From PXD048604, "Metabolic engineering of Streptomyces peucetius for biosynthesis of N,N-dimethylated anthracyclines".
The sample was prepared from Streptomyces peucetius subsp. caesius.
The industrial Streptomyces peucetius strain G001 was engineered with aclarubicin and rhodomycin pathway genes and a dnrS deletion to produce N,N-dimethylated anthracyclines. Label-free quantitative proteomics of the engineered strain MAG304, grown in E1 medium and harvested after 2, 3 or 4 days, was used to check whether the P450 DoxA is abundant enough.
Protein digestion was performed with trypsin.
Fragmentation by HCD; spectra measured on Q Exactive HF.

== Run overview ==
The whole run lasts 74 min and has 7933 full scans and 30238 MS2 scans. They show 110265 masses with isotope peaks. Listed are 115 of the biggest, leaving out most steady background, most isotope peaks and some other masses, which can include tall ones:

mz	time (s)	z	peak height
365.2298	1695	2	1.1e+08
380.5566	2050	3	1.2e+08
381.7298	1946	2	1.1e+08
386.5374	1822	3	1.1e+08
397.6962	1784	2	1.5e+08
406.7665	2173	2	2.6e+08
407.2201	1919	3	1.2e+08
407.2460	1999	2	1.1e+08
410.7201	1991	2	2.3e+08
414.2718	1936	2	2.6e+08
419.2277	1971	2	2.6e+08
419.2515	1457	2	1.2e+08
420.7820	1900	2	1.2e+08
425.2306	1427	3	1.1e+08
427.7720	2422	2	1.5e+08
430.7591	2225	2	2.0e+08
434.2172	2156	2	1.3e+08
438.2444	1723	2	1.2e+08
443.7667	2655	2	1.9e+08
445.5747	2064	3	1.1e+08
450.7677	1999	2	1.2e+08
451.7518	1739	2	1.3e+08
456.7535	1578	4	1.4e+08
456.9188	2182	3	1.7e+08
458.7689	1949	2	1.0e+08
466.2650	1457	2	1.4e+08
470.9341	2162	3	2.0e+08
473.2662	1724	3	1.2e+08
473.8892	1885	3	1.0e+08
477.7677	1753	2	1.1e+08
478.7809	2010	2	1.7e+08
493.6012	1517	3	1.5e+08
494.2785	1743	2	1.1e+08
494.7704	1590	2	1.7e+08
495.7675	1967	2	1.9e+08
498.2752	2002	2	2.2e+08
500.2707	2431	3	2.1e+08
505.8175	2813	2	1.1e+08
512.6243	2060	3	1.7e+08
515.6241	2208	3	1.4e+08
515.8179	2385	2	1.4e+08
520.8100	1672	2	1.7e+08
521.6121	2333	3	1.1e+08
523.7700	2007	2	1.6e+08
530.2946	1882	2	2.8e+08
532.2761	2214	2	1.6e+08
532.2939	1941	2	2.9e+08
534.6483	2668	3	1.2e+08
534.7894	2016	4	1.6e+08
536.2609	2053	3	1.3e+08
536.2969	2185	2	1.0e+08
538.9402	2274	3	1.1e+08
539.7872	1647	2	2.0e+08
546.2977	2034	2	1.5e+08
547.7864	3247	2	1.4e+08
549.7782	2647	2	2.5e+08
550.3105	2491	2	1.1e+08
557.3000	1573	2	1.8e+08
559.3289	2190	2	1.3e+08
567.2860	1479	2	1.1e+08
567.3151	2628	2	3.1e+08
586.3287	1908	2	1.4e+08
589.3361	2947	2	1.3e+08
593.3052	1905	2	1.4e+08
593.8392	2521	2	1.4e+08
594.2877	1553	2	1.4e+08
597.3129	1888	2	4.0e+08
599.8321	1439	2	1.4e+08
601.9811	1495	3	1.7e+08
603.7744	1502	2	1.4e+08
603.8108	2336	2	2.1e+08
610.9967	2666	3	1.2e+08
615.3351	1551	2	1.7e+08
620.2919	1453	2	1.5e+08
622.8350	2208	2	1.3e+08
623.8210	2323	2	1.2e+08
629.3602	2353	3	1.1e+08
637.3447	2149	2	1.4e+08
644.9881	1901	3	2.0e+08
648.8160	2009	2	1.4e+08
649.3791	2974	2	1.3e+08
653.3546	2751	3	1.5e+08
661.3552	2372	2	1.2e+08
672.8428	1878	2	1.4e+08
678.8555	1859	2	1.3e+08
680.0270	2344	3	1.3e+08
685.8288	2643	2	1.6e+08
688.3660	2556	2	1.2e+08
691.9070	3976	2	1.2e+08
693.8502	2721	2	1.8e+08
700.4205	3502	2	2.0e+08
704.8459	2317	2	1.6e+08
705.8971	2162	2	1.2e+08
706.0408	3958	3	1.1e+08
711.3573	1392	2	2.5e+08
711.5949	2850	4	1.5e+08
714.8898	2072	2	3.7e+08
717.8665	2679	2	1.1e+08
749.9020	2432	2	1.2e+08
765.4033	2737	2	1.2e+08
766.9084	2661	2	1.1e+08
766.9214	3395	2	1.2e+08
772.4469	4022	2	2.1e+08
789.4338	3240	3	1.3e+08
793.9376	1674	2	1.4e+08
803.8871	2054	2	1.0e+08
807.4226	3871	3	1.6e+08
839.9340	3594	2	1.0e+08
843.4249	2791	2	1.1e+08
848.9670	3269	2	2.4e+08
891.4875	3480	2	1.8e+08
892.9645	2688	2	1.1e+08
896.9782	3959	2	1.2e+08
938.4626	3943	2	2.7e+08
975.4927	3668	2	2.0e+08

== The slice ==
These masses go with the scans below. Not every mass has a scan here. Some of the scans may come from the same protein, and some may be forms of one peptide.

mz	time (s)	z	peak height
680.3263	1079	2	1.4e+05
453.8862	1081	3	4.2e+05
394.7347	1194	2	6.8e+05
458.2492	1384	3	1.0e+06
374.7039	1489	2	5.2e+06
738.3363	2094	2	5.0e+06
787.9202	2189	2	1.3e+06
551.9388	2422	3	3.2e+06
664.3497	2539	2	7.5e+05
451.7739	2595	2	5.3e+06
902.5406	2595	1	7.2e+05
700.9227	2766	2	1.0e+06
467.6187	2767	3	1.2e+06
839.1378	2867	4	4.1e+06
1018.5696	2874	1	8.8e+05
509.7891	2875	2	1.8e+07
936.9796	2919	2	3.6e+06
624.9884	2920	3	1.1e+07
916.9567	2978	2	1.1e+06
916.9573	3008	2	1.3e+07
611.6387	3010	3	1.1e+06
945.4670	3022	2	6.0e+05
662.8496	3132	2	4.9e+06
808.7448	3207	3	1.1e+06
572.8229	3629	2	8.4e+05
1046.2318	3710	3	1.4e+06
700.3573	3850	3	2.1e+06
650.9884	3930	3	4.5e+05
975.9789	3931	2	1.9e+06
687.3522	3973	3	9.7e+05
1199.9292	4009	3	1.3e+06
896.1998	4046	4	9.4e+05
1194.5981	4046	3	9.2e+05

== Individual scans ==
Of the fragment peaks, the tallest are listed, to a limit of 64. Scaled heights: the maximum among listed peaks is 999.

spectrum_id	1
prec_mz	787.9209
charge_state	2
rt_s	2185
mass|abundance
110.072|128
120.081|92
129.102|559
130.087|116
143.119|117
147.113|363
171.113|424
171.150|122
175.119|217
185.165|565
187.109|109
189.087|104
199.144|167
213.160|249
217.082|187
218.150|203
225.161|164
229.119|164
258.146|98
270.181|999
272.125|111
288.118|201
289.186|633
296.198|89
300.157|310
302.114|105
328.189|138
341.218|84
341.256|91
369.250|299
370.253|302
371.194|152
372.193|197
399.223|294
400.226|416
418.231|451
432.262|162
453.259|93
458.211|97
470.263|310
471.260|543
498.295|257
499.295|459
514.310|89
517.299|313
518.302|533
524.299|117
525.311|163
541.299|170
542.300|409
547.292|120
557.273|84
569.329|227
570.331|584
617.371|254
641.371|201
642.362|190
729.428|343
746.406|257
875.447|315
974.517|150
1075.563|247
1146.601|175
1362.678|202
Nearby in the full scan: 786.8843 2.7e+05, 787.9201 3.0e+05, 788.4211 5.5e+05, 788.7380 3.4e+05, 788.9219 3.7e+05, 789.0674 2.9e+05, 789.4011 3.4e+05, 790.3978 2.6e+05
Candidate sequences:
1. LVSEATVEGNSLVEK [99%]
Protein: Large Ala/Glu-rich protein (OGH68_25180, A0ABY6IBR4)
Explained peaks:
129.102	y(1)-H2O
130.087	y(1)-NH3
147.113	y(1)
185.165	a(2)
213.160	b(2)
258.146	y(2)-H2O
746.406	y(7)
875.447	y(8)
974.517	y(9)
1075.563	y(10)
1146.601	y(11)
1362.678	y(13)

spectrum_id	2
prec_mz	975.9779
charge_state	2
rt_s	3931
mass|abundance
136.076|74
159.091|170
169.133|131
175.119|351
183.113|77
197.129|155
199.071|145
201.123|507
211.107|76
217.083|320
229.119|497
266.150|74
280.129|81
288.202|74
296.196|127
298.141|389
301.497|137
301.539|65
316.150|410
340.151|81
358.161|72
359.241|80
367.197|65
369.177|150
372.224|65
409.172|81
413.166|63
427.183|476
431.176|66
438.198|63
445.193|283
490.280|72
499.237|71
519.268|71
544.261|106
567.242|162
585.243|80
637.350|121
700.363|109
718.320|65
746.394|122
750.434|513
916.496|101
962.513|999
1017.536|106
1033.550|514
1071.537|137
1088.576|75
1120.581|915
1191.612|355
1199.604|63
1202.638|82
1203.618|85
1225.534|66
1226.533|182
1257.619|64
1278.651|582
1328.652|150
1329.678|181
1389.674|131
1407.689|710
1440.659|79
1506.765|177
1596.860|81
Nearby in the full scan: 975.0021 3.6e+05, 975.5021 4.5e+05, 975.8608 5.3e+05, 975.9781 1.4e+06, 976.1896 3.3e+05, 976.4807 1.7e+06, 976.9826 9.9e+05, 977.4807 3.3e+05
Candidate sequences:
1. DLSEVESASAPDIFMALR [99%]
Protein: Polyphosphate kinase (ppk, A0ABY6I7N9)
Explained peaks:
175.119	y(1)
199.071	internal SE-H2O
201.123	a(2)
211.107	b(2)-H2O
217.083	internal SE
229.119	b(2)
288.202	y(2)
298.141	b(3)-H2O
316.150	b(3)
340.151	internal EVE-H2O
358.161	internal EVE
359.241	y(3)
427.183	b(4)-H2O
445.193	b(4)
490.280	y(4)
544.261	b(5)
637.350	y(5)
750.434	y(6)
962.513	y(8)
1033.550	y(9)
1120.581	y(10)
1191.612	y(11)
1278.651	y(12)
1389.674	y(13)-H2O
1407.689	y(13)
1506.765	y(14)

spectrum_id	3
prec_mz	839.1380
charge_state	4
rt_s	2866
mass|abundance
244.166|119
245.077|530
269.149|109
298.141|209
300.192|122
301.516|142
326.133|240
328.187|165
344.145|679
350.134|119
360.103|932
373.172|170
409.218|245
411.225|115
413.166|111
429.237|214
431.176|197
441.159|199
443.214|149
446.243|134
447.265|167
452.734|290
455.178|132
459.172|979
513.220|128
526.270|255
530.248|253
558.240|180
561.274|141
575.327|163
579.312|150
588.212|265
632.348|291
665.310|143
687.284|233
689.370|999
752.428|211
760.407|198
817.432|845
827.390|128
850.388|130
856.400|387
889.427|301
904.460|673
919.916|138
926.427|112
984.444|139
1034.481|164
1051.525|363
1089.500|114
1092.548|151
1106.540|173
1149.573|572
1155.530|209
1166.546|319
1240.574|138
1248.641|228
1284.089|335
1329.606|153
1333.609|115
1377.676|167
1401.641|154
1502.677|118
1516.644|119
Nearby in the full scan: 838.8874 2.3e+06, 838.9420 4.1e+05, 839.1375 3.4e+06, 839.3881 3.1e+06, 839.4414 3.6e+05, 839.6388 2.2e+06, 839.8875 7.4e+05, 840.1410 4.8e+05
Candidate sequences:
1. VDEDVEVSGIDQVEHAETAYDFSGAGGGAGSRK selected as M+1 [99%]
Protein: Ammonium transporter (OGH68_26500, A0ABY6IFH4)
Explained peaks:
245.077	internal DE
326.133	b(3)-H2O
328.187	internal VEV
344.145	b(3)
350.134	internal AYD
360.103	internal DED
373.172	internal EVSG
409.218	y(10) 2+
431.176	a(4)
441.159	b(4)-H2O
443.214	internal DVEV
447.265	y(4)
452.734	y(11) 2+
459.172	b(4)
526.270	y(12) 2+
530.248	a(5)
558.240	b(5)
575.327	y(6)
632.348	y(7)
665.310	y(14) 2+
687.284	b(6)
689.370	y(8)
760.407	y(9)
817.432	y(10)
827.390	y(25) 3+
856.400	y(26) 3+
889.427	y(27) 3+
904.460	y(11)
919.916	y(19) 2+
926.427	b(17) 2+
984.444	y(20) 2+
1051.525	y(12)
1089.500	y(22)-NH3 2+
1155.530	y(23) 2+
1166.546	y(13)
1240.574	y(25) 2+
1284.089	y(26) 2+
1329.606	y(14)
1333.609	y(27) 2+
1516.644	b(31)-H2O 2+

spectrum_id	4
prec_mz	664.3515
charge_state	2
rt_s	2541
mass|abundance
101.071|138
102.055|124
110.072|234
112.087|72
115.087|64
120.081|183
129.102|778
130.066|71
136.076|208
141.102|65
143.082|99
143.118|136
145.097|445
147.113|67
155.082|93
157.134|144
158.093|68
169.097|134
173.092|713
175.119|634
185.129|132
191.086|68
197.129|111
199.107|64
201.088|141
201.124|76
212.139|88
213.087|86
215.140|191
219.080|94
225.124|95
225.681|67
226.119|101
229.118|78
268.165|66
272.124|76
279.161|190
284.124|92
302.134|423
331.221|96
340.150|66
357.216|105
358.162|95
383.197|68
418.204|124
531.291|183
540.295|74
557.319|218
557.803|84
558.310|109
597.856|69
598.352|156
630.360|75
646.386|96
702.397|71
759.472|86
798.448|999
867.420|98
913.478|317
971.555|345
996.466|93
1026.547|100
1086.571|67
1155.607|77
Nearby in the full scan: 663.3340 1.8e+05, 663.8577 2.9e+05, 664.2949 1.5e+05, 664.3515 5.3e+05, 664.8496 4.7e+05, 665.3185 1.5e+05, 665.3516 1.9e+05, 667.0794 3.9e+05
Candidate sequences:
1. TAEIDPAVLAGDR [90%]
Explained peaks:
102.055	immonium E
112.087	immonium R-NH3
141.102	internal PA-CO
145.097	a(2)
155.082	b(2)-H2O
157.134	internal LA-CO
158.093	y(1)-NH3
169.097	internal PA
173.092	b(2)
175.119	y(1)
185.129	internal LA
201.088	internal AE
201.124	internal ID-CO
213.087	internal DP
229.118	internal ID
268.165	internal PAV
284.124	b(3)-H2O
302.134	b(3)
340.150	internal EID-H2O
358.162	internal EID
418.204	y(4)
531.291	y(5)
630.360	y(6)
798.448	y(8)
913.478	y(9)
1026.547	y(10)
1155.607	y(11)

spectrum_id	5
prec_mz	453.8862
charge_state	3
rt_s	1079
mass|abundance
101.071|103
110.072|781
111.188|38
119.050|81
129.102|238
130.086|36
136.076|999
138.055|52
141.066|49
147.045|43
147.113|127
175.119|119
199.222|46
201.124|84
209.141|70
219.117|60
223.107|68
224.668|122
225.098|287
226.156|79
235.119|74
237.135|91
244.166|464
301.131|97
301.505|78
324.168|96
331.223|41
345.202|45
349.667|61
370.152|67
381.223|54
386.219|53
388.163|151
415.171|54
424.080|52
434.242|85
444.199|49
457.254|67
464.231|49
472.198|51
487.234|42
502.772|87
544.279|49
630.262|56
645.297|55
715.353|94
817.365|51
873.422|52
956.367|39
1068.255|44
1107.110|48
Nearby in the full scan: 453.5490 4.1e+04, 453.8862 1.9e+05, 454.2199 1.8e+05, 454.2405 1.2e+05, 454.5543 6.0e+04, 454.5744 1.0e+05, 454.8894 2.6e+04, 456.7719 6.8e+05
Candidate sequences:
1. YSHVGTGNYHPK [99%]
Protein: Polyphosphate kinase (ppk, A0ABY6I7N9)
Explained peaks:
110.072	immonium H
129.102	y(1)-H2O
130.086	y(1)-NH3
136.076	immonium Y
147.113	y(1)
209.141	internal HV-CO
223.107	a(2)
225.098	internal SH
226.156	y(2)-H2O
235.119	internal HP
237.135	internal HV
244.166	y(2)
301.131	internal YH
324.168	internal SHV
349.667	y(6)-NH3 2+
370.152	b(3)-H2O
381.223	y(3)
388.163	b(3)
415.171	internal NYH
472.198	internal GNYH
487.234	b(4)
645.297	b(6)
715.353	y(6)
873.422	y(8)

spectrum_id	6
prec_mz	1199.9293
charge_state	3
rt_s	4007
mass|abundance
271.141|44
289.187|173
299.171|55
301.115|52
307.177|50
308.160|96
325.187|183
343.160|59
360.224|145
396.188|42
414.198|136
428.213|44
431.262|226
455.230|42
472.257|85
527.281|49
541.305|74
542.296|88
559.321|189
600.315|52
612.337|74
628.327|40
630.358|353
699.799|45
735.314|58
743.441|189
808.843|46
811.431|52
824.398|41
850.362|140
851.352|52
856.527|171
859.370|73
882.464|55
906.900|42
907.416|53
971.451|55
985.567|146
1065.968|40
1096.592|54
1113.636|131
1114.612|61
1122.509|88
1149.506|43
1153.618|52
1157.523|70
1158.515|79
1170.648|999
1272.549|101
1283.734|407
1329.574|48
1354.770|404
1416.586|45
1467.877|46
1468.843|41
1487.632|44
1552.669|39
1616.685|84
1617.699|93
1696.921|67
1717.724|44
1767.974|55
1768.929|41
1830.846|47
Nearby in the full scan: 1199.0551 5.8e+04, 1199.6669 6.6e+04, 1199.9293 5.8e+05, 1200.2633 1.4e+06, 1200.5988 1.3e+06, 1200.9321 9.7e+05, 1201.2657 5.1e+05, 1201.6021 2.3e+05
Candidate sequences:
1. NPLFQSHM[+15.9949]WDGSAETLADNLAIGQELLAQAAAAK [99%]
Explained peaks:
271.141	internal AQA
289.187	y(3)
299.171	internal NLA
301.115	internal ADN
307.177	b(3)-H2O
308.160	b(3)-NH3
325.187	b(3)
343.160	internal DNL
360.224	y(4)
414.198	internal LADN
428.213	internal IGQE
431.262	y(5)
455.230	b(4)-NH3
472.257	b(4)
542.296	y(6)-NH3
559.321	y(6)
600.315	b(5)
630.358	y(7)
699.799	b(12)-H2O 2+
735.314	b(13)-H2O 2+
743.441	y(8)
808.843	b(14) 2+
824.398	b(7)
850.362	b(15)-H2O 2+
856.527	y(9)
859.370	b(15) 2+
906.900	b(16)-H2O 2+
971.451	b(8)
985.567	y(10)
1065.968	b(19) 2+
1096.592	y(11)-NH3
1113.636	y(11)
1122.509	b(20) 2+
1149.506	b(21)-NH3 2+
1153.618	y(12)-NH3
1157.523	b(9)
1170.648	y(12)
1272.549	b(10)
1283.734	y(13)
1329.574	b(11)
1354.770	y(14)
1416.586	b(12)
1487.632	b(13)
1616.685	b(14)
1617.699	b(14) 13C
1696.921	y(17)
1717.724	b(15)
1767.974	y(18)

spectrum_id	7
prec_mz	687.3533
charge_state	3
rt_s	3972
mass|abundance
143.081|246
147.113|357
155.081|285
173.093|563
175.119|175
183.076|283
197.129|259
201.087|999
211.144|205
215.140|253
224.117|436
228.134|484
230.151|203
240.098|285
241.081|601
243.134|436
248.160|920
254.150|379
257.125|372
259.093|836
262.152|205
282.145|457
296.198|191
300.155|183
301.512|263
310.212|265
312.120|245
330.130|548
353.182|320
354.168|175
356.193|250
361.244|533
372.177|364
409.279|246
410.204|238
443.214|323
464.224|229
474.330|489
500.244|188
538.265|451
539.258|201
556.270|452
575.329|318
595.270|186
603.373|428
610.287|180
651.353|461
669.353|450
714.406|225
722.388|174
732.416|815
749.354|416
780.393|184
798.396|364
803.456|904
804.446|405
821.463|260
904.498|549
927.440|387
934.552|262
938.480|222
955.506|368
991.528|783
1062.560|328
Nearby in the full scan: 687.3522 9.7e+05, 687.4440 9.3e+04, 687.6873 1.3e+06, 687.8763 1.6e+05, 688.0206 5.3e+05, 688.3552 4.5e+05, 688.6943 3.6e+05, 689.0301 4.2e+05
Candidate sequences:
1. EAVQQIEEAASTAEELLTK [99%]
Protein: Large Ala/Glu-rich protein (OGH68_25180, A0ABY6IBR4)
Explained peaks:
143.081	internal AA
147.113	y(1)
173.093	a(2)
183.076	b(2)-H2O
197.129	internal LT-H2O
201.087	b(2)
215.140	internal LT
228.134	internal VQ
230.151	y(2)-H2O
241.081	internal EE-H2O
243.134	internal IE
248.160	y(2)
257.125	internal QQ
259.093	internal EE
282.145	b(3)-H2O
300.155	b(3)
312.120	internal EEA-H2O
330.130	internal EEA
354.168	internal IEE-H2O
356.193	internal VQQ
361.244	y(3)
372.177	internal IEE
410.204	b(4)-H2O
443.214	internal IEEA
474.330	y(4)
538.265	b(5)-H2O
556.270	b(5)
603.373	y(5)
651.353	b(6)-H2O
669.353	b(6)
714.406	y(6)-H2O
732.416	y(6)
780.393	b(7)-H2O
798.396	b(7)
803.456	y(7)
904.498	y(8)
927.440	b(8)
991.528	y(9)
1062.560	y(10)

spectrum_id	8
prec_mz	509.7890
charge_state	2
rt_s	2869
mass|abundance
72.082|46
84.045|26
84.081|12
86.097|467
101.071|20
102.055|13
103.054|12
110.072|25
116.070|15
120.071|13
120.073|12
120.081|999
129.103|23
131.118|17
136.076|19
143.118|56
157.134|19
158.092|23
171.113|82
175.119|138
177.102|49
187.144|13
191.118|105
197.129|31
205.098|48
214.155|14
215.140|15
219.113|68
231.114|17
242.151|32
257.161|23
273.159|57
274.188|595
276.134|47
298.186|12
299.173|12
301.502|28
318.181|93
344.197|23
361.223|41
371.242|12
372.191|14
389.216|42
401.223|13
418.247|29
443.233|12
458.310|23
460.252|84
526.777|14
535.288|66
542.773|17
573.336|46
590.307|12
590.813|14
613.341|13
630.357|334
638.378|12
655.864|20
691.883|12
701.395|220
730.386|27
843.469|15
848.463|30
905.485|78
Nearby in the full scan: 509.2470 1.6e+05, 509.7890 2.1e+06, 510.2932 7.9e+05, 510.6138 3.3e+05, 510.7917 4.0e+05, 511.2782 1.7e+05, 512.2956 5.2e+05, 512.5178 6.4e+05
Candidate sequences:
1. LGFAGIADVR [99%]
Protein: Phosphoribosylformylglycinamidine synthase subunit PurS (purS, A0ABY6I7Y1)
Explained peaks:
72.082	immonium V
86.097	immonium L/I
120.081	immonium F
143.118	a(2)
158.092	y(1)-NH3
171.113	b(2)
175.119	y(1)
177.102	internal GF-CO
191.118	internal FA-CO
205.098	internal GF
219.113	internal FA
242.151	internal AGI
257.161	y(2)-NH3
274.188	y(2)
276.134	internal GFA
318.181	b(3)
361.223	a(4)
372.191	y(3)-NH3
389.216	b(4)
460.252	y(4)
573.336	y(5)
630.357	b(7)
701.395	y(7)
848.463	y(8)
905.485	y(9)

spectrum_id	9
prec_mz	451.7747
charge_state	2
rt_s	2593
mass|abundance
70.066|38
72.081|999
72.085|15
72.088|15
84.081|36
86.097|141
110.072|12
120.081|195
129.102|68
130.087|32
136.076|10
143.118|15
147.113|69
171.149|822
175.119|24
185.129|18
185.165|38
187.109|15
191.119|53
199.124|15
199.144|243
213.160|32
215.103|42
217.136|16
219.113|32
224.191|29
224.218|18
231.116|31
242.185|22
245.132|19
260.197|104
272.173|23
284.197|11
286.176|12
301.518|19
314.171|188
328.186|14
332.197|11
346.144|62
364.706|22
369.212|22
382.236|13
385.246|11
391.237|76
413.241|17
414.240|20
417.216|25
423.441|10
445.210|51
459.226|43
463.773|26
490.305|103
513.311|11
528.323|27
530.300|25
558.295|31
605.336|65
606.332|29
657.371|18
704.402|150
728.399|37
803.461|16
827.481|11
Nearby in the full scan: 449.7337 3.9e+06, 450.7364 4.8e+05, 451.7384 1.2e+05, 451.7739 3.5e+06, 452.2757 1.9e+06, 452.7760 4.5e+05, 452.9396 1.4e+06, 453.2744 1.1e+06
Candidate sequences:
1. VVVDVMLK [99%]
Protein: Phosphoribosylformylglycinamidine synthase subunit PurS (purS, A0ABY6I7Y1)
Explained peaks:
72.081	immonium V
84.081	immonium K-NH3
86.097	immonium L/I
129.102	y(1)-H2O
130.087	y(1)-NH3
147.113	y(1)
171.149	a(2)
187.109	internal VD-CO
199.144	b(2)
215.103	internal VD
217.136	internal ML-CO
231.116	internal VM
242.185	y(2)-H2O
245.132	internal ML
260.197	y(2)
314.171	internal VVD
346.144	internal DVM
385.246	a(4)
391.237	y(3)
413.241	b(4)
445.210	internal VDVM
459.226	internal DVML
490.305	y(4)
605.336	y(5)
704.402	y(6)
803.461	y(7)

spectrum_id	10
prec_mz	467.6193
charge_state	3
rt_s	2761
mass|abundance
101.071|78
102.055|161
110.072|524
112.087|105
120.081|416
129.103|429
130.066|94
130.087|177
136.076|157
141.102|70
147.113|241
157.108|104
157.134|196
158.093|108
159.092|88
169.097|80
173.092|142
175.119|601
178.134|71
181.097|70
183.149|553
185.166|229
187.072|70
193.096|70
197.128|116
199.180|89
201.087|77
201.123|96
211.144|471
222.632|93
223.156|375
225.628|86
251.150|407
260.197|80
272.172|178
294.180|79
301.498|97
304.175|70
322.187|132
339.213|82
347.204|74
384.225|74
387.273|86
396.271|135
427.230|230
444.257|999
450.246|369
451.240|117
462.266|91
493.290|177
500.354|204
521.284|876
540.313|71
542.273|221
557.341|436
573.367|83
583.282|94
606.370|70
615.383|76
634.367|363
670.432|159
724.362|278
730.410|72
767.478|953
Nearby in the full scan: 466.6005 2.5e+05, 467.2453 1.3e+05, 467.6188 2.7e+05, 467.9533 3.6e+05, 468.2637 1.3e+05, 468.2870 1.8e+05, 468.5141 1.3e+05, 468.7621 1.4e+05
Candidate sequences:
1. HIAQALPLLPTAR [99%]
Explained peaks:
101.071	immonium Q
110.072	immonium H
112.087	immonium R-NH3
157.108	y(1)-H2O
158.093	y(1)-NH3
173.092	internal TA
175.119	y(1)
183.149	internal LP-CO
211.144	internal LP
222.632	y(4) 2+
223.156	a(2)
225.628	b(4) 2+
251.150	b(2)
304.175	b(3)-H2O
322.187	b(3)
347.204	y(3)
384.225	internal IAQA
427.230	y(4)-NH3
444.257	y(4)
450.246	b(4)
493.290	a(5)
521.284	b(5)
540.313	y(5)-NH3
557.341	y(5)
606.370	a(6)
634.367	b(6)
670.432	y(6)
767.478	y(7)

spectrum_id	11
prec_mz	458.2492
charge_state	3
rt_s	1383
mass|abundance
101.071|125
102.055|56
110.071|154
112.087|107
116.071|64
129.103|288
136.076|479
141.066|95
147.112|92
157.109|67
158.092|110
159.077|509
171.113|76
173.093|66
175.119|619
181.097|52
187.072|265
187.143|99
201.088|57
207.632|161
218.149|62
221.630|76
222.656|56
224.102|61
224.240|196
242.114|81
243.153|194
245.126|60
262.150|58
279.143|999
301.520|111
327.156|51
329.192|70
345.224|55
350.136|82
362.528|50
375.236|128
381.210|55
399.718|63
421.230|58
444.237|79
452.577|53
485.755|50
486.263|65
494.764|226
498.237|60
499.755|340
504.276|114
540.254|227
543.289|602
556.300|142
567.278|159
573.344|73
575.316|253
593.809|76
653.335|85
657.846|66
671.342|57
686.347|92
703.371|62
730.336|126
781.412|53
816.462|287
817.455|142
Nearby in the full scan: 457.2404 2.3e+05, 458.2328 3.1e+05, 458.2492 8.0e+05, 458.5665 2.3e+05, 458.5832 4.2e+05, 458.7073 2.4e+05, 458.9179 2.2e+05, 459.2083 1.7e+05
Candidate sequences:
1. RREDIQAEISR [99%]
Protein: Large Ala/Glu-rich protein (OGH68_25180, A0ABY6IBR4)
Explained peaks:
101.071	immonium Q
102.055	immonium E
112.087	immonium R-NH3
157.109	b(2) 2+
158.092	y(1)-NH3
173.093	internal AE-CO
175.119	y(1)
201.088	internal AE
221.630	b(3) 2+
245.126	y(2)-NH3
262.150	y(2)
279.143	b(4) 2+
375.236	y(3)
399.718	b(6) 2+
452.577	prec-NH3 3+
486.263	y(4)-H2O
499.755	b(8) 2+
504.276	y(4)
540.254	b(4)-NH3
556.300	b(9) 2+
575.316	y(5)
653.335	b(5)-NH3
686.347	y(6)-NH3
703.371	y(6)
816.462	y(7)

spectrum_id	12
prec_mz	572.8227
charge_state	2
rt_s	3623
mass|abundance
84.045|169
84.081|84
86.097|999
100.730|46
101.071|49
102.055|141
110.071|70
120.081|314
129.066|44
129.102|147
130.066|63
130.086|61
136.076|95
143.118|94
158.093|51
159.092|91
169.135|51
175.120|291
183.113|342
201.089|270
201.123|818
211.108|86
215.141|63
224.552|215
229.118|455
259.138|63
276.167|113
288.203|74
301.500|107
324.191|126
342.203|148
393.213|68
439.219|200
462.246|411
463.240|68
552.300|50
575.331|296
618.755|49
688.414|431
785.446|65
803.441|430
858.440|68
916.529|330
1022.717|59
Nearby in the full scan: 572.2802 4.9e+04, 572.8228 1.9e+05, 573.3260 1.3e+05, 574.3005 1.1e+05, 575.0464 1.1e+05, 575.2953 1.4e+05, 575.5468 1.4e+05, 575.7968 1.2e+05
Candidate sequences:
1. EVLDLIWTR [99%]
Protein: Polyphosphate kinase (ppk, A0ABY6I7N9)
Explained peaks:
84.045	immonium E-H2O
86.097	immonium L/I
102.055	a(1)
158.093	y(1)-NH3
159.092	immonium W
175.120	y(1)
201.123	a(2)
211.108	b(2)-H2O
229.118	b(2)
259.138	y(2)-NH3
276.167	y(2)
324.191	b(3)-H2O
342.203	b(3)
439.219	b(4)-H2O
462.246	y(3)
552.300	b(5)-H2O
575.331	y(4)
688.414	y(5)
803.441	y(6)
916.529	y(7)

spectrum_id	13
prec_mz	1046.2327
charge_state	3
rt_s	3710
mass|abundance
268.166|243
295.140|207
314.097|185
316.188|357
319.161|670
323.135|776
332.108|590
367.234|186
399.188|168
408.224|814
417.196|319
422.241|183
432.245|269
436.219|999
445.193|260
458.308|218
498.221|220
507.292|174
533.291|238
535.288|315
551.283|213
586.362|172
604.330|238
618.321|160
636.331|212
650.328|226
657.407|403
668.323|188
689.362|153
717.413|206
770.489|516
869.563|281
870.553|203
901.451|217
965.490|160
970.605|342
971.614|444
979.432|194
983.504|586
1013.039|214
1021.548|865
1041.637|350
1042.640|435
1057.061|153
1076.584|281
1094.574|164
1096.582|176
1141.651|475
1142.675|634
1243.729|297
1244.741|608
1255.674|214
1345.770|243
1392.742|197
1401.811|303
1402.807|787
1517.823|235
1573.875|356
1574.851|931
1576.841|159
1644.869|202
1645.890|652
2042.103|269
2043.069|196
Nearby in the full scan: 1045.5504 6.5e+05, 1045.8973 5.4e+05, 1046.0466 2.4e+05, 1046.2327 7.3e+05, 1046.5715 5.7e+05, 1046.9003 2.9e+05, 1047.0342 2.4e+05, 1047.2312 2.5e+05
Candidate sequences: unassigned

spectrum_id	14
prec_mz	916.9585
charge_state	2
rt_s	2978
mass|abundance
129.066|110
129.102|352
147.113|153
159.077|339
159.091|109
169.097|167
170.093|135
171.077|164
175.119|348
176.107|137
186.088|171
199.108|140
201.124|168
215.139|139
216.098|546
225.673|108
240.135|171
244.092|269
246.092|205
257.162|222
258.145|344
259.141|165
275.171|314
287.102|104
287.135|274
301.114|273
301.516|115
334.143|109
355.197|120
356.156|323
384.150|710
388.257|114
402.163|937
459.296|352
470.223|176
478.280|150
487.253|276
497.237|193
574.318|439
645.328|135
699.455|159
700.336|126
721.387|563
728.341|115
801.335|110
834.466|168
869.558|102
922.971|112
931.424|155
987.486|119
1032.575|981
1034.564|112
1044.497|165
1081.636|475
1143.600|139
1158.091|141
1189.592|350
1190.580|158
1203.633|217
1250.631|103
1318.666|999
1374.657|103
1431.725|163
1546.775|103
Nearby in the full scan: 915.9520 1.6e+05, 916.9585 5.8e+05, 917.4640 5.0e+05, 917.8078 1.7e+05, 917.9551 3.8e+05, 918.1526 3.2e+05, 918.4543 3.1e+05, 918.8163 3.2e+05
Candidate sequences:
1. TGGADIDGNPTLFDAIQK [99%]
Explained peaks:
129.066	internal GA
129.102	y(1)-H2O
147.113	y(1)
159.077	b(2)
186.088	internal GGA
199.108	internal PT
215.139	internal TL
216.098	b(3)
244.092	internal GAD
257.162	y(2)-H2O
258.145	y(2)-NH3
259.141	a(4)
275.171	y(2)
287.135	b(4)
301.114	internal GGAD
334.143	internal FDA
384.150	b(5)-H2O
388.257	y(3)
402.163	b(5)
459.296	y(4)
497.237	b(6)-H2O
574.318	y(5)
645.328	internal PTLFDA
721.387	y(6)
801.335	b(9)
834.466	y(7)
1032.575	y(9)
1203.633	y(11)
1318.666	y(12)
1546.775	y(14)

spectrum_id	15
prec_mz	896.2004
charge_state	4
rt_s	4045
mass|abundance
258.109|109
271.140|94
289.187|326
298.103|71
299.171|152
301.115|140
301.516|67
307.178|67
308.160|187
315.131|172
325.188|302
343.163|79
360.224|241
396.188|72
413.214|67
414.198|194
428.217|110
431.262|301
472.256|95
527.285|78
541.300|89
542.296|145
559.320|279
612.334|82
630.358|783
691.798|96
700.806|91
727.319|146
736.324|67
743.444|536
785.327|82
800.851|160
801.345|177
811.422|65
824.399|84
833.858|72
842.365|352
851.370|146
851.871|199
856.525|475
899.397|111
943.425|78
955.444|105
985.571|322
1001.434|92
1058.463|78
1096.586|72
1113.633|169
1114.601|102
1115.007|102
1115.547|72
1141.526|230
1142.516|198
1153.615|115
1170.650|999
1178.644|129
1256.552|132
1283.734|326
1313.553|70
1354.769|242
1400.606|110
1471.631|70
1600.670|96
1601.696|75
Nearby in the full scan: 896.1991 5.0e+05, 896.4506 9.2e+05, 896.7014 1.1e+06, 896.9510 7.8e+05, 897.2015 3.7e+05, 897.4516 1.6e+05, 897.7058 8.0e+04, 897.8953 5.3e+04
Relative to scan 6, this peptide measures about 15.99 Da lighter. Recurring here: scan 6's y(7), y(8), y(9), y(10), y(11), y(12), y(13) and y(14). Moved by the same mass: that scan's b(8) to 955.444, b(9) to 1141.526, b(10) to 1256.552, b(12) to 1400.606, b(13) to 1471.631.
Candidate sequences:
1. NPLFQSHMWDGSAETLADNLAIGQELLAQAAAAK [99%]
Explained peaks:
258.109	internal QE
271.140	internal AQA
289.187	y(3)
299.171	internal NLA
301.115	internal ADN
307.178	b(3)-H2O
308.160	b(3)-NH3
315.131	internal GQE
325.188	b(3)
343.163	internal DNL
360.224	y(4)
414.198	internal LADN
428.217	internal IGQE
431.262	y(5)
472.256	b(4)
542.296	y(6)-NH3
559.320	y(6)
630.358	y(7)
691.798	b(12)-H2O 2+
700.806	b(12) 2+
727.319	b(13)-H2O 2+
736.324	b(13) 2+
743.444	y(8)
800.851	b(14) 2+
801.345	b(14) 2+ 13C
824.399	b(7)
842.365	b(15)-H2O 2+
851.370	b(15) 2+
851.871	b(15) 2+ 13C
856.525	y(9)
899.397	b(16)-NH3 2+
943.425	b(17) 2+
955.444	b(8)
985.571	y(10)
1113.633	y(11)
1141.526	b(9)
1153.615	y(12)-NH3
1170.650	y(12)
1256.552	b(10)
1283.734	y(13)
1354.769	y(14)
1400.606	b(12)
1471.631	b(13)

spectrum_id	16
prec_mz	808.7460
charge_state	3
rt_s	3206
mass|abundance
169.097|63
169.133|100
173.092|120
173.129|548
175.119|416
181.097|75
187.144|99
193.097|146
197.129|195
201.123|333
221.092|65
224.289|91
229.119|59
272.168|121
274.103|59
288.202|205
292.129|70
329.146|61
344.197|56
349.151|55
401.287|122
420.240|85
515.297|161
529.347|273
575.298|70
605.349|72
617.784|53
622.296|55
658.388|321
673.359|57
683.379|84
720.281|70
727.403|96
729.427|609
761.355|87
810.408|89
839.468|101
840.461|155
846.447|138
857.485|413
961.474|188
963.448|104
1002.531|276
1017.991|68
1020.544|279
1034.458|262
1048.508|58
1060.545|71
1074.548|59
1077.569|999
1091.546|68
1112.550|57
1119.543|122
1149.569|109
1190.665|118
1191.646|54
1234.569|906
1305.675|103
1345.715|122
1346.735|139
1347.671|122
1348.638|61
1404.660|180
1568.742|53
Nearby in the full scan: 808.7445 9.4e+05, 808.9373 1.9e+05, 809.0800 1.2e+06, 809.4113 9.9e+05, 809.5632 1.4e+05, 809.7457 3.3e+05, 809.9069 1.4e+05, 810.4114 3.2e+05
Candidate sequences:
1. SLASRPAYDSADIGYQAEQLLR [99%]
Protein: Large Ala/Glu-rich protein (OGH68_25180, A0ABY6IBR4)
Explained peaks:
169.097	internal PA
173.129	a(2)
175.119	y(1)
193.097	internal GY-CO
201.123	b(2)
221.092	internal GY
229.119	internal DI
274.103	internal DSA
288.202	y(2)
292.129	internal YQ
329.146	internal QAE
349.151	internal GYQ
401.287	y(3)
420.240	y(7)-H2O 2+
515.297	b(5)
529.347	y(4)
617.784	b(12) 2+
658.388	y(5)
683.379	b(7)
729.427	y(6)
839.468	y(7)-H2O
840.461	y(7)-NH3
846.447	b(8)
857.485	y(7)
961.474	b(9)
1002.531	y(8)-H2O
1020.544	y(8)
1048.508	b(10)
1060.545	y(9)-NH3
1077.569	y(9)
1091.546	a(11)
1112.550	y(20) 2+
1119.543	b(11)
1190.665	y(10)
1234.569	b(12)
1305.675	y(11)
1347.671	b(13)
1404.660	b(14)

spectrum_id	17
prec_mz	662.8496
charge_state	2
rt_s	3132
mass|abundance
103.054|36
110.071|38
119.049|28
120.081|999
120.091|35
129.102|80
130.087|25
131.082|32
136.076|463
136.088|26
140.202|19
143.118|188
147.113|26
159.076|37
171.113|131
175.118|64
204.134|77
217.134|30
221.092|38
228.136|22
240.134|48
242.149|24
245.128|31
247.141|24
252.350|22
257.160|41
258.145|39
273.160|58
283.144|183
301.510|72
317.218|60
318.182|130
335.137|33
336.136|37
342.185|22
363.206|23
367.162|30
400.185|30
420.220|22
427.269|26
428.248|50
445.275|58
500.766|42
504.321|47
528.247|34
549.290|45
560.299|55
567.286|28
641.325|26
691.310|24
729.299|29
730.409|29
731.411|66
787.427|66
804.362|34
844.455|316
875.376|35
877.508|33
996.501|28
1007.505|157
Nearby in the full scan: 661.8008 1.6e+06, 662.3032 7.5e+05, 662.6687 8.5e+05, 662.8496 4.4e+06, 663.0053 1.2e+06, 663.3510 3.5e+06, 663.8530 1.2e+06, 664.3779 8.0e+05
Candidate sequences:
1. GLFYGGGLDQLGK [99%]
Protein: Ammonium transporter (OGH68_26500, A0ABY6IFH4)
Explained peaks:
120.081	immonium F
129.102	y(1)-H2O
130.087	y(1)-NH3
136.076	immonium Y
143.118	a(2)
147.113	y(1)
171.113	b(2)
204.134	y(2)
221.092	internal YG
228.136	internal GGL
242.149	internal QL
317.218	y(3)
318.182	b(3)
335.137	internal YGGG
427.269	y(4)-H2O
428.248	y(4)-NH3
445.275	y(4)
560.299	y(5)
730.409	y(7)
787.427	y(8)
844.455	y(9)
1007.505	y(10)

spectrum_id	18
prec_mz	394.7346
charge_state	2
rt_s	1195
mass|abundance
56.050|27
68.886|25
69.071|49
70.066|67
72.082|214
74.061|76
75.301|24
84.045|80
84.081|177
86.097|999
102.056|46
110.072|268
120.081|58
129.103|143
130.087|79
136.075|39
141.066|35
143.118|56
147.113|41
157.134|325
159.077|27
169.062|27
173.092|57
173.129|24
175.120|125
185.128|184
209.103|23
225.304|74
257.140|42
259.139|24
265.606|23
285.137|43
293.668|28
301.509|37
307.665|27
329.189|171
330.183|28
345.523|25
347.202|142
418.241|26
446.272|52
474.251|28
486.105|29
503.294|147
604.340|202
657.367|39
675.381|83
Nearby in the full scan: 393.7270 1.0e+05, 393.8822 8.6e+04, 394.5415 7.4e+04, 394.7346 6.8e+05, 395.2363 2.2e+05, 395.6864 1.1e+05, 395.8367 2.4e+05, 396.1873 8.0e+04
Candidate sequences:
1. IATGVATR [99%]
Protein: Polyphosphate kinase (ppk, A0ABY6I7N9)
Explained peaks:
72.082	immonium V
74.061	immonium T
86.097	immonium L/I
141.066	internal TG-H2O
157.134	a(2)
159.077	internal TG
173.092	internal AT
175.120	y(1)
185.128	b(2)
259.139	y(2)-NH3
293.668	y(6)-H2O 2+
329.189	y(3)-H2O
347.202	y(3)
446.272	y(4)
503.294	y(5)
604.340	y(6)
657.367	y(7)-H2O
675.381	y(7)

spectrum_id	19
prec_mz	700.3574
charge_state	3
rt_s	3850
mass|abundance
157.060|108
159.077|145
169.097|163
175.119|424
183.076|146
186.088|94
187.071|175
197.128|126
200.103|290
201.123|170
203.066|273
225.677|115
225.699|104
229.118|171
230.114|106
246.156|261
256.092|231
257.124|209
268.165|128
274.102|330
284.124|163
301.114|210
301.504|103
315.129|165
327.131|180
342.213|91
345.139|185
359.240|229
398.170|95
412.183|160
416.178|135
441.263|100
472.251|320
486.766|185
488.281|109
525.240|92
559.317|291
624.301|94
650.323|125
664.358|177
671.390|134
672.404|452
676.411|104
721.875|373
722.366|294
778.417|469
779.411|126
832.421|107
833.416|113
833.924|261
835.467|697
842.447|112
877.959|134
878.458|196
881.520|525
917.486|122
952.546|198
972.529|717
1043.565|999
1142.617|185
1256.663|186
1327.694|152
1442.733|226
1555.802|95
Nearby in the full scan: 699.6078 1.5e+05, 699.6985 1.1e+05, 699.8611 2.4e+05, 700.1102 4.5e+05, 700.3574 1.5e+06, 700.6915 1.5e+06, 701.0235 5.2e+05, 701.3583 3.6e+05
Candidate sequences:
1. AASDAQLDANVAHYLAEALR [99%]
Explained peaks:
159.077	internal AS
175.119	y(1)
186.088	internal AN
187.071	internal DA
200.103	internal AQ
201.123	internal LD-CO
203.066	internal SD
229.118	internal LD
230.114	b(3)
256.092	internal ASD-H2O
274.102	internal ASD
301.114	internal DAN
315.129	internal DAQ
327.131	b(4)-H2O
342.213	y(3)-NH3
345.139	b(4)
359.240	y(3)
398.170	b(5)-H2O
416.178	b(5)
486.766	y(8) 2+
488.281	y(4)
559.317	y(5)
664.358	y(12) 2+
672.404	y(6)
721.875	y(13) 2+
778.417	y(14) 2+
833.924	y(15)-NH3 2+
835.467	y(7)
842.447	y(15) 2+
877.959	y(16) 2+
878.458	y(16) 2+ 13C
972.529	y(8)
1043.565	y(9)
1142.617	y(10)
1256.663	y(11)
1327.694	y(12)
1442.733	y(13)
1555.802	y(14)

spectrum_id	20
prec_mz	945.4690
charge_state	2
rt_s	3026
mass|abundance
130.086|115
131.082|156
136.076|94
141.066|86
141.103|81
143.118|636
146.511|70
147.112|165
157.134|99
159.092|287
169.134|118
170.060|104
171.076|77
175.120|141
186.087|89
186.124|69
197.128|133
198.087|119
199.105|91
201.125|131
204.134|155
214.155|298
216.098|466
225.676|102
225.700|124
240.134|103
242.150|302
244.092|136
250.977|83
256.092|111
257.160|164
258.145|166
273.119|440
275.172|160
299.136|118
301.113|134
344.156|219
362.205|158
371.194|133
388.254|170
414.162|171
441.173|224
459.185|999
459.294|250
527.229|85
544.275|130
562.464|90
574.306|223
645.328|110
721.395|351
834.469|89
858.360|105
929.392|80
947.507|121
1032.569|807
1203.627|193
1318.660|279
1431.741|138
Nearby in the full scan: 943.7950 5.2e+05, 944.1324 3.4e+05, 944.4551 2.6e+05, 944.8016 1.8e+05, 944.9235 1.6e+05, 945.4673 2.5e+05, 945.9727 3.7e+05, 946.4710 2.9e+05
Relative to scan 14, the neutral mass is about 57.02 Da heavier. Recurring here: that scan's y(2), y(3), y(4), y(6), y(7), y(9), y(11) and y(12). Shifted by that mass: that scan's b(2) to 216.098, b(3) to 273.119, b(4) to 344.156, b(5) to 459.185, b(9) to 858.360.
Candidate sequences:
1. [+57.0215]-TGGADIDGNPTLFDAIQK [70%]
Explained peaks:
130.086	y(1)-NH3
131.082	a(1)
147.112	y(1)
186.087	internal GGA
198.087	b(2)-H2O
199.105	internal PT
214.155	internal IQ-CO
216.098	b(2)
242.150	internal IQ
244.092	internal GAD
257.160	y(2)-H2O
258.145	y(2)-NH3
273.119	b(3)
275.172	y(2)
301.113	internal GGAD
344.156	b(4)
362.205	internal TLF
388.254	y(3)
441.173	b(5)-H2O
459.185	b(5)
459.294	y(4)
645.328	internal PTLFDA
721.395	y(6)
834.469	y(7)
858.360	b(9)
1032.569	y(9)
1203.627	y(11)
1318.660	y(12)
1431.741	y(13)

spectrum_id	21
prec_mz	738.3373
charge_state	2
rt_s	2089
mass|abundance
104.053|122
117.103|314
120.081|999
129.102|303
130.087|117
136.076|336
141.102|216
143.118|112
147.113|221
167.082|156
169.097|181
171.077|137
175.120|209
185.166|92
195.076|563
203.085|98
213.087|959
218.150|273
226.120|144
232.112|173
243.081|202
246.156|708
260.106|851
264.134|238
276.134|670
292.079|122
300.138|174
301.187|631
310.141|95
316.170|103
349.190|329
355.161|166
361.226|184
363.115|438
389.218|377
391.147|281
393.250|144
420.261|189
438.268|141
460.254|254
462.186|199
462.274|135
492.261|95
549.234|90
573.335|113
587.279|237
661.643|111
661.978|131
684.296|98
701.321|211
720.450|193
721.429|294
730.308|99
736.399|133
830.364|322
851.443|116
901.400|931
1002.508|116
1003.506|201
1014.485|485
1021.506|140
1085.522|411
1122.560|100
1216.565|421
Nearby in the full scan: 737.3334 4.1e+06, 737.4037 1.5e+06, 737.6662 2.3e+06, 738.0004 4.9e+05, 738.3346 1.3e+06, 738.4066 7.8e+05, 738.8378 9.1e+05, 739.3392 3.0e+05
Candidate sequences:
1. VC[+57.0215]MAIAENPEDAR [99%]
Explained peaks:
104.053	immonium M
175.120	y(1)
232.112	a(2)
246.156	y(2)
260.106	b(2)
316.170	internal MAI
363.115	internal C[+57.0215]MA
391.147	b(3)
462.186	b(4)
587.279	y(5)
684.296	y(6)-NH3
701.321	y(6)
830.364	y(7)
901.400	y(8)
1014.485	y(9)
1085.522	y(10)
1216.565	y(11)

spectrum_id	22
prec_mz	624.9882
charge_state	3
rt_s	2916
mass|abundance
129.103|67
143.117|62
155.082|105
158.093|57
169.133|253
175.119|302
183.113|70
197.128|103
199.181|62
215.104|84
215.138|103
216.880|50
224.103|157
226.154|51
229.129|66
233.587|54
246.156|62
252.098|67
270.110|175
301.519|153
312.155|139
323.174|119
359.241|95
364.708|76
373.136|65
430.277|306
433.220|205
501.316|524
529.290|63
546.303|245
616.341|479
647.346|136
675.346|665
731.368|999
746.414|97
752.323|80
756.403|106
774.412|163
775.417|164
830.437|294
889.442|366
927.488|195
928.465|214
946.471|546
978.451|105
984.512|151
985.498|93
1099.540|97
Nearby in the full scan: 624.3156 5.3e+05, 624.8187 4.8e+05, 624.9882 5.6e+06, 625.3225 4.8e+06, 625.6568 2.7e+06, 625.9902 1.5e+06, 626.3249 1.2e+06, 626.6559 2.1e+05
Candidate sequences:
1. RFELEVDGPVDDAALAR [99%]
Protein: Phosphoribosylformylglycinamidine synthase subunit PurS (purS, A0ABY6I7Y1)
Explained peaks:
155.082	internal GP
158.093	y(1)-NH3
169.133	internal PV-CO
175.119	y(1)
197.128	internal PV
215.104	internal VD
229.129	y(2)-NH3
246.156	y(2)
270.110	internal DGP
312.155	internal PVD
359.241	y(3)
373.136	internal DDAA
430.277	y(4)
433.220	b(3)
501.316	y(5)
546.303	b(4)
616.341	y(6)
675.346	b(5)
731.368	y(7)
756.403	b(6)-H2O
774.412	b(6)
775.417	b(6) 13C
830.437	y(8)
889.442	b(7)
927.488	y(9)
946.471	b(8)
984.512	y(10)
1099.540	y(11)

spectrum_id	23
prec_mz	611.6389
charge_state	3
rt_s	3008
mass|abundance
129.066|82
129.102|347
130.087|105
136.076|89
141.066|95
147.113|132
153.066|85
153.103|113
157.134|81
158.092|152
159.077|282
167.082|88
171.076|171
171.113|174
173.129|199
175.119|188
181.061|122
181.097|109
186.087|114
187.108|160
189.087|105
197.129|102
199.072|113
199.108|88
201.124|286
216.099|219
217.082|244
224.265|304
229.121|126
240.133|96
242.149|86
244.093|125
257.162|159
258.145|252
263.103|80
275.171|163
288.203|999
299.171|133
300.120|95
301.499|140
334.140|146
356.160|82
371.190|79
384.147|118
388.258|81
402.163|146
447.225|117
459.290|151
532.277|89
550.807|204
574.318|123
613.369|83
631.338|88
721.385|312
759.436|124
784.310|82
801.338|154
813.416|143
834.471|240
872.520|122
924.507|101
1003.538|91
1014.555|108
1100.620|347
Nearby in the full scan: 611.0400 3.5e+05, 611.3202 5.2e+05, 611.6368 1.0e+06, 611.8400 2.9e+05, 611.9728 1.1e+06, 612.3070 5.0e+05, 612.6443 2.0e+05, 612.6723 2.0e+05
The same neutral mass as scan 14, in a different charge state. Shared peaks include scan 14's b(9), y(1), y(2), y(3), y(4), y(5), y(6) and y(7).
Candidate sequences:
1. TGGADIDGNPTLFDAIQK [99%]
Explained peaks:
129.102	y(1)-H2O
130.087	y(1)-NH3
141.066	b(2)-H2O
147.113	y(1)
159.077	b(2)
186.087	internal GGA
216.099	b(3)
244.093	internal GAD
257.162	y(2)-H2O
258.145	y(2)-NH3
275.171	y(2)
334.140	internal FDA
384.147	b(5)-H2O
388.258	y(3)
402.163	b(5)
447.225	internal LFDA
459.290	y(4)
574.318	y(5)
721.385	y(6)
784.310	b(9)-NH3
801.338	b(9)
834.471	y(7)
1014.555	y(9)-H2O

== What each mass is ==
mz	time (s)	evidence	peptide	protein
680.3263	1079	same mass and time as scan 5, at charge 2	YSHVGTGNYHPK	ppk
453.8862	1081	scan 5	YSHVGTGNYHPK	ppk
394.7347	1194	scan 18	IATGVATR	ppk
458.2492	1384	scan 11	RREDIQAEISR	Large Ala/Glu-rich protein (A0ABY6IBR4)
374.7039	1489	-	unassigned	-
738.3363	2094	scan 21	VC[+57.0215]MAIAENPEDAR	-
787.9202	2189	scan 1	LVSEATVEGNSLVEK	Large Ala/Glu-rich protein (A0ABY6IBR4)
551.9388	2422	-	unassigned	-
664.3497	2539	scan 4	TAEIDPAVLAGDR	-
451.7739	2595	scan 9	VVVDVMLK	purS
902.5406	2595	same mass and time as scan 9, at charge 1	VVVDVMLK	purS
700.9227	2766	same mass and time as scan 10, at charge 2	HIAQALPLLPTAR	-
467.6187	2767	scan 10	HIAQALPLLPTAR	-
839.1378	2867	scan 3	VDEDVEVSGIDQVEHAETAYDFSGAGGGAGSRK selected as M+1	Ammonium transporter (A0ABY6IFH4)
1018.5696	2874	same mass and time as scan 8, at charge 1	LGFAGIADVR	purS
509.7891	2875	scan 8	LGFAGIADVR	purS
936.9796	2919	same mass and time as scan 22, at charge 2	RFELEVDGPVDDAALAR	purS
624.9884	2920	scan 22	RFELEVDGPVDDAALAR	purS
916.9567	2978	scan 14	TGGADIDGNPTLFDAIQK	-
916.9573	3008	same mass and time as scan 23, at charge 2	TGGADIDGNPTLFDAIQK	-
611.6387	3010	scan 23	TGGADIDGNPTLFDAIQK	-
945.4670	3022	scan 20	[+57.0215]-TGGADIDGNPTLFDAIQK (uncertain)	-
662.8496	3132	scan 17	GLFYGGGLDQLGK	Ammonium transporter (A0ABY6IFH4)
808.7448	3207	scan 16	SLASRPAYDSADIGYQAEQLLR	Large Ala/Glu-rich protein (A0ABY6IBR4)
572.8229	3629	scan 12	EVLDLIWTR	ppk
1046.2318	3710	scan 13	unassigned	-
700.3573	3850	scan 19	AASDAQLDANVAHYLAEALR	-
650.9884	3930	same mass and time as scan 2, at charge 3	DLSEVESASAPDIFMALR	ppk
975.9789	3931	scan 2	DLSEVESASAPDIFMALR	ppk
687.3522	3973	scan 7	EAVQQIEEAASTAEELLTK	Large Ala/Glu-rich protein (A0ABY6IBR4)
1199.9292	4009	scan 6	NPLFQSHM[+15.9949]WDGSAETLADNLAIGQELLAQAAAAK	-
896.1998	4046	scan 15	NPLFQSHMWDGSAETLADNLAIGQELLAQAAAAK	-
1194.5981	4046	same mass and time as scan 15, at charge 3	NPLFQSHMWDGSAETLADNLAIGQELLAQAAAAK	-

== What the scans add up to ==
- Scans 1, 7, 11 and 16: 4 peptides of Large Ala/Glu-rich protein (OGH68_25180, A0ABY6IBR4). These scans cover residues 58-79, 470-488, 1155-1169 and 1311-1321 of its 1367 residues.
- Scans 2, 5, 12 and 18: 4 peptides of Polyphosphate kinase (ppk, A0ABY6I7N9). These scans cover residues 117-124, 133-141, 372-389 and 505-516 of its 743 residues.
- Scans 3 and 17: 2 peptides of Ammonium transporter (OGH68_26500, A0ABY6IFH4). These scans cover residues 357-369 and 400-432 of its 452 residues.
- Scans 8, 9 and 22: 3 peptides of Phosphoribosylformylglycinamidine synthase subunit PurS (purS, A0ABY6I7Y1). These scans cover residues 4-11, 29-38 and 42-58 of its 81 residues.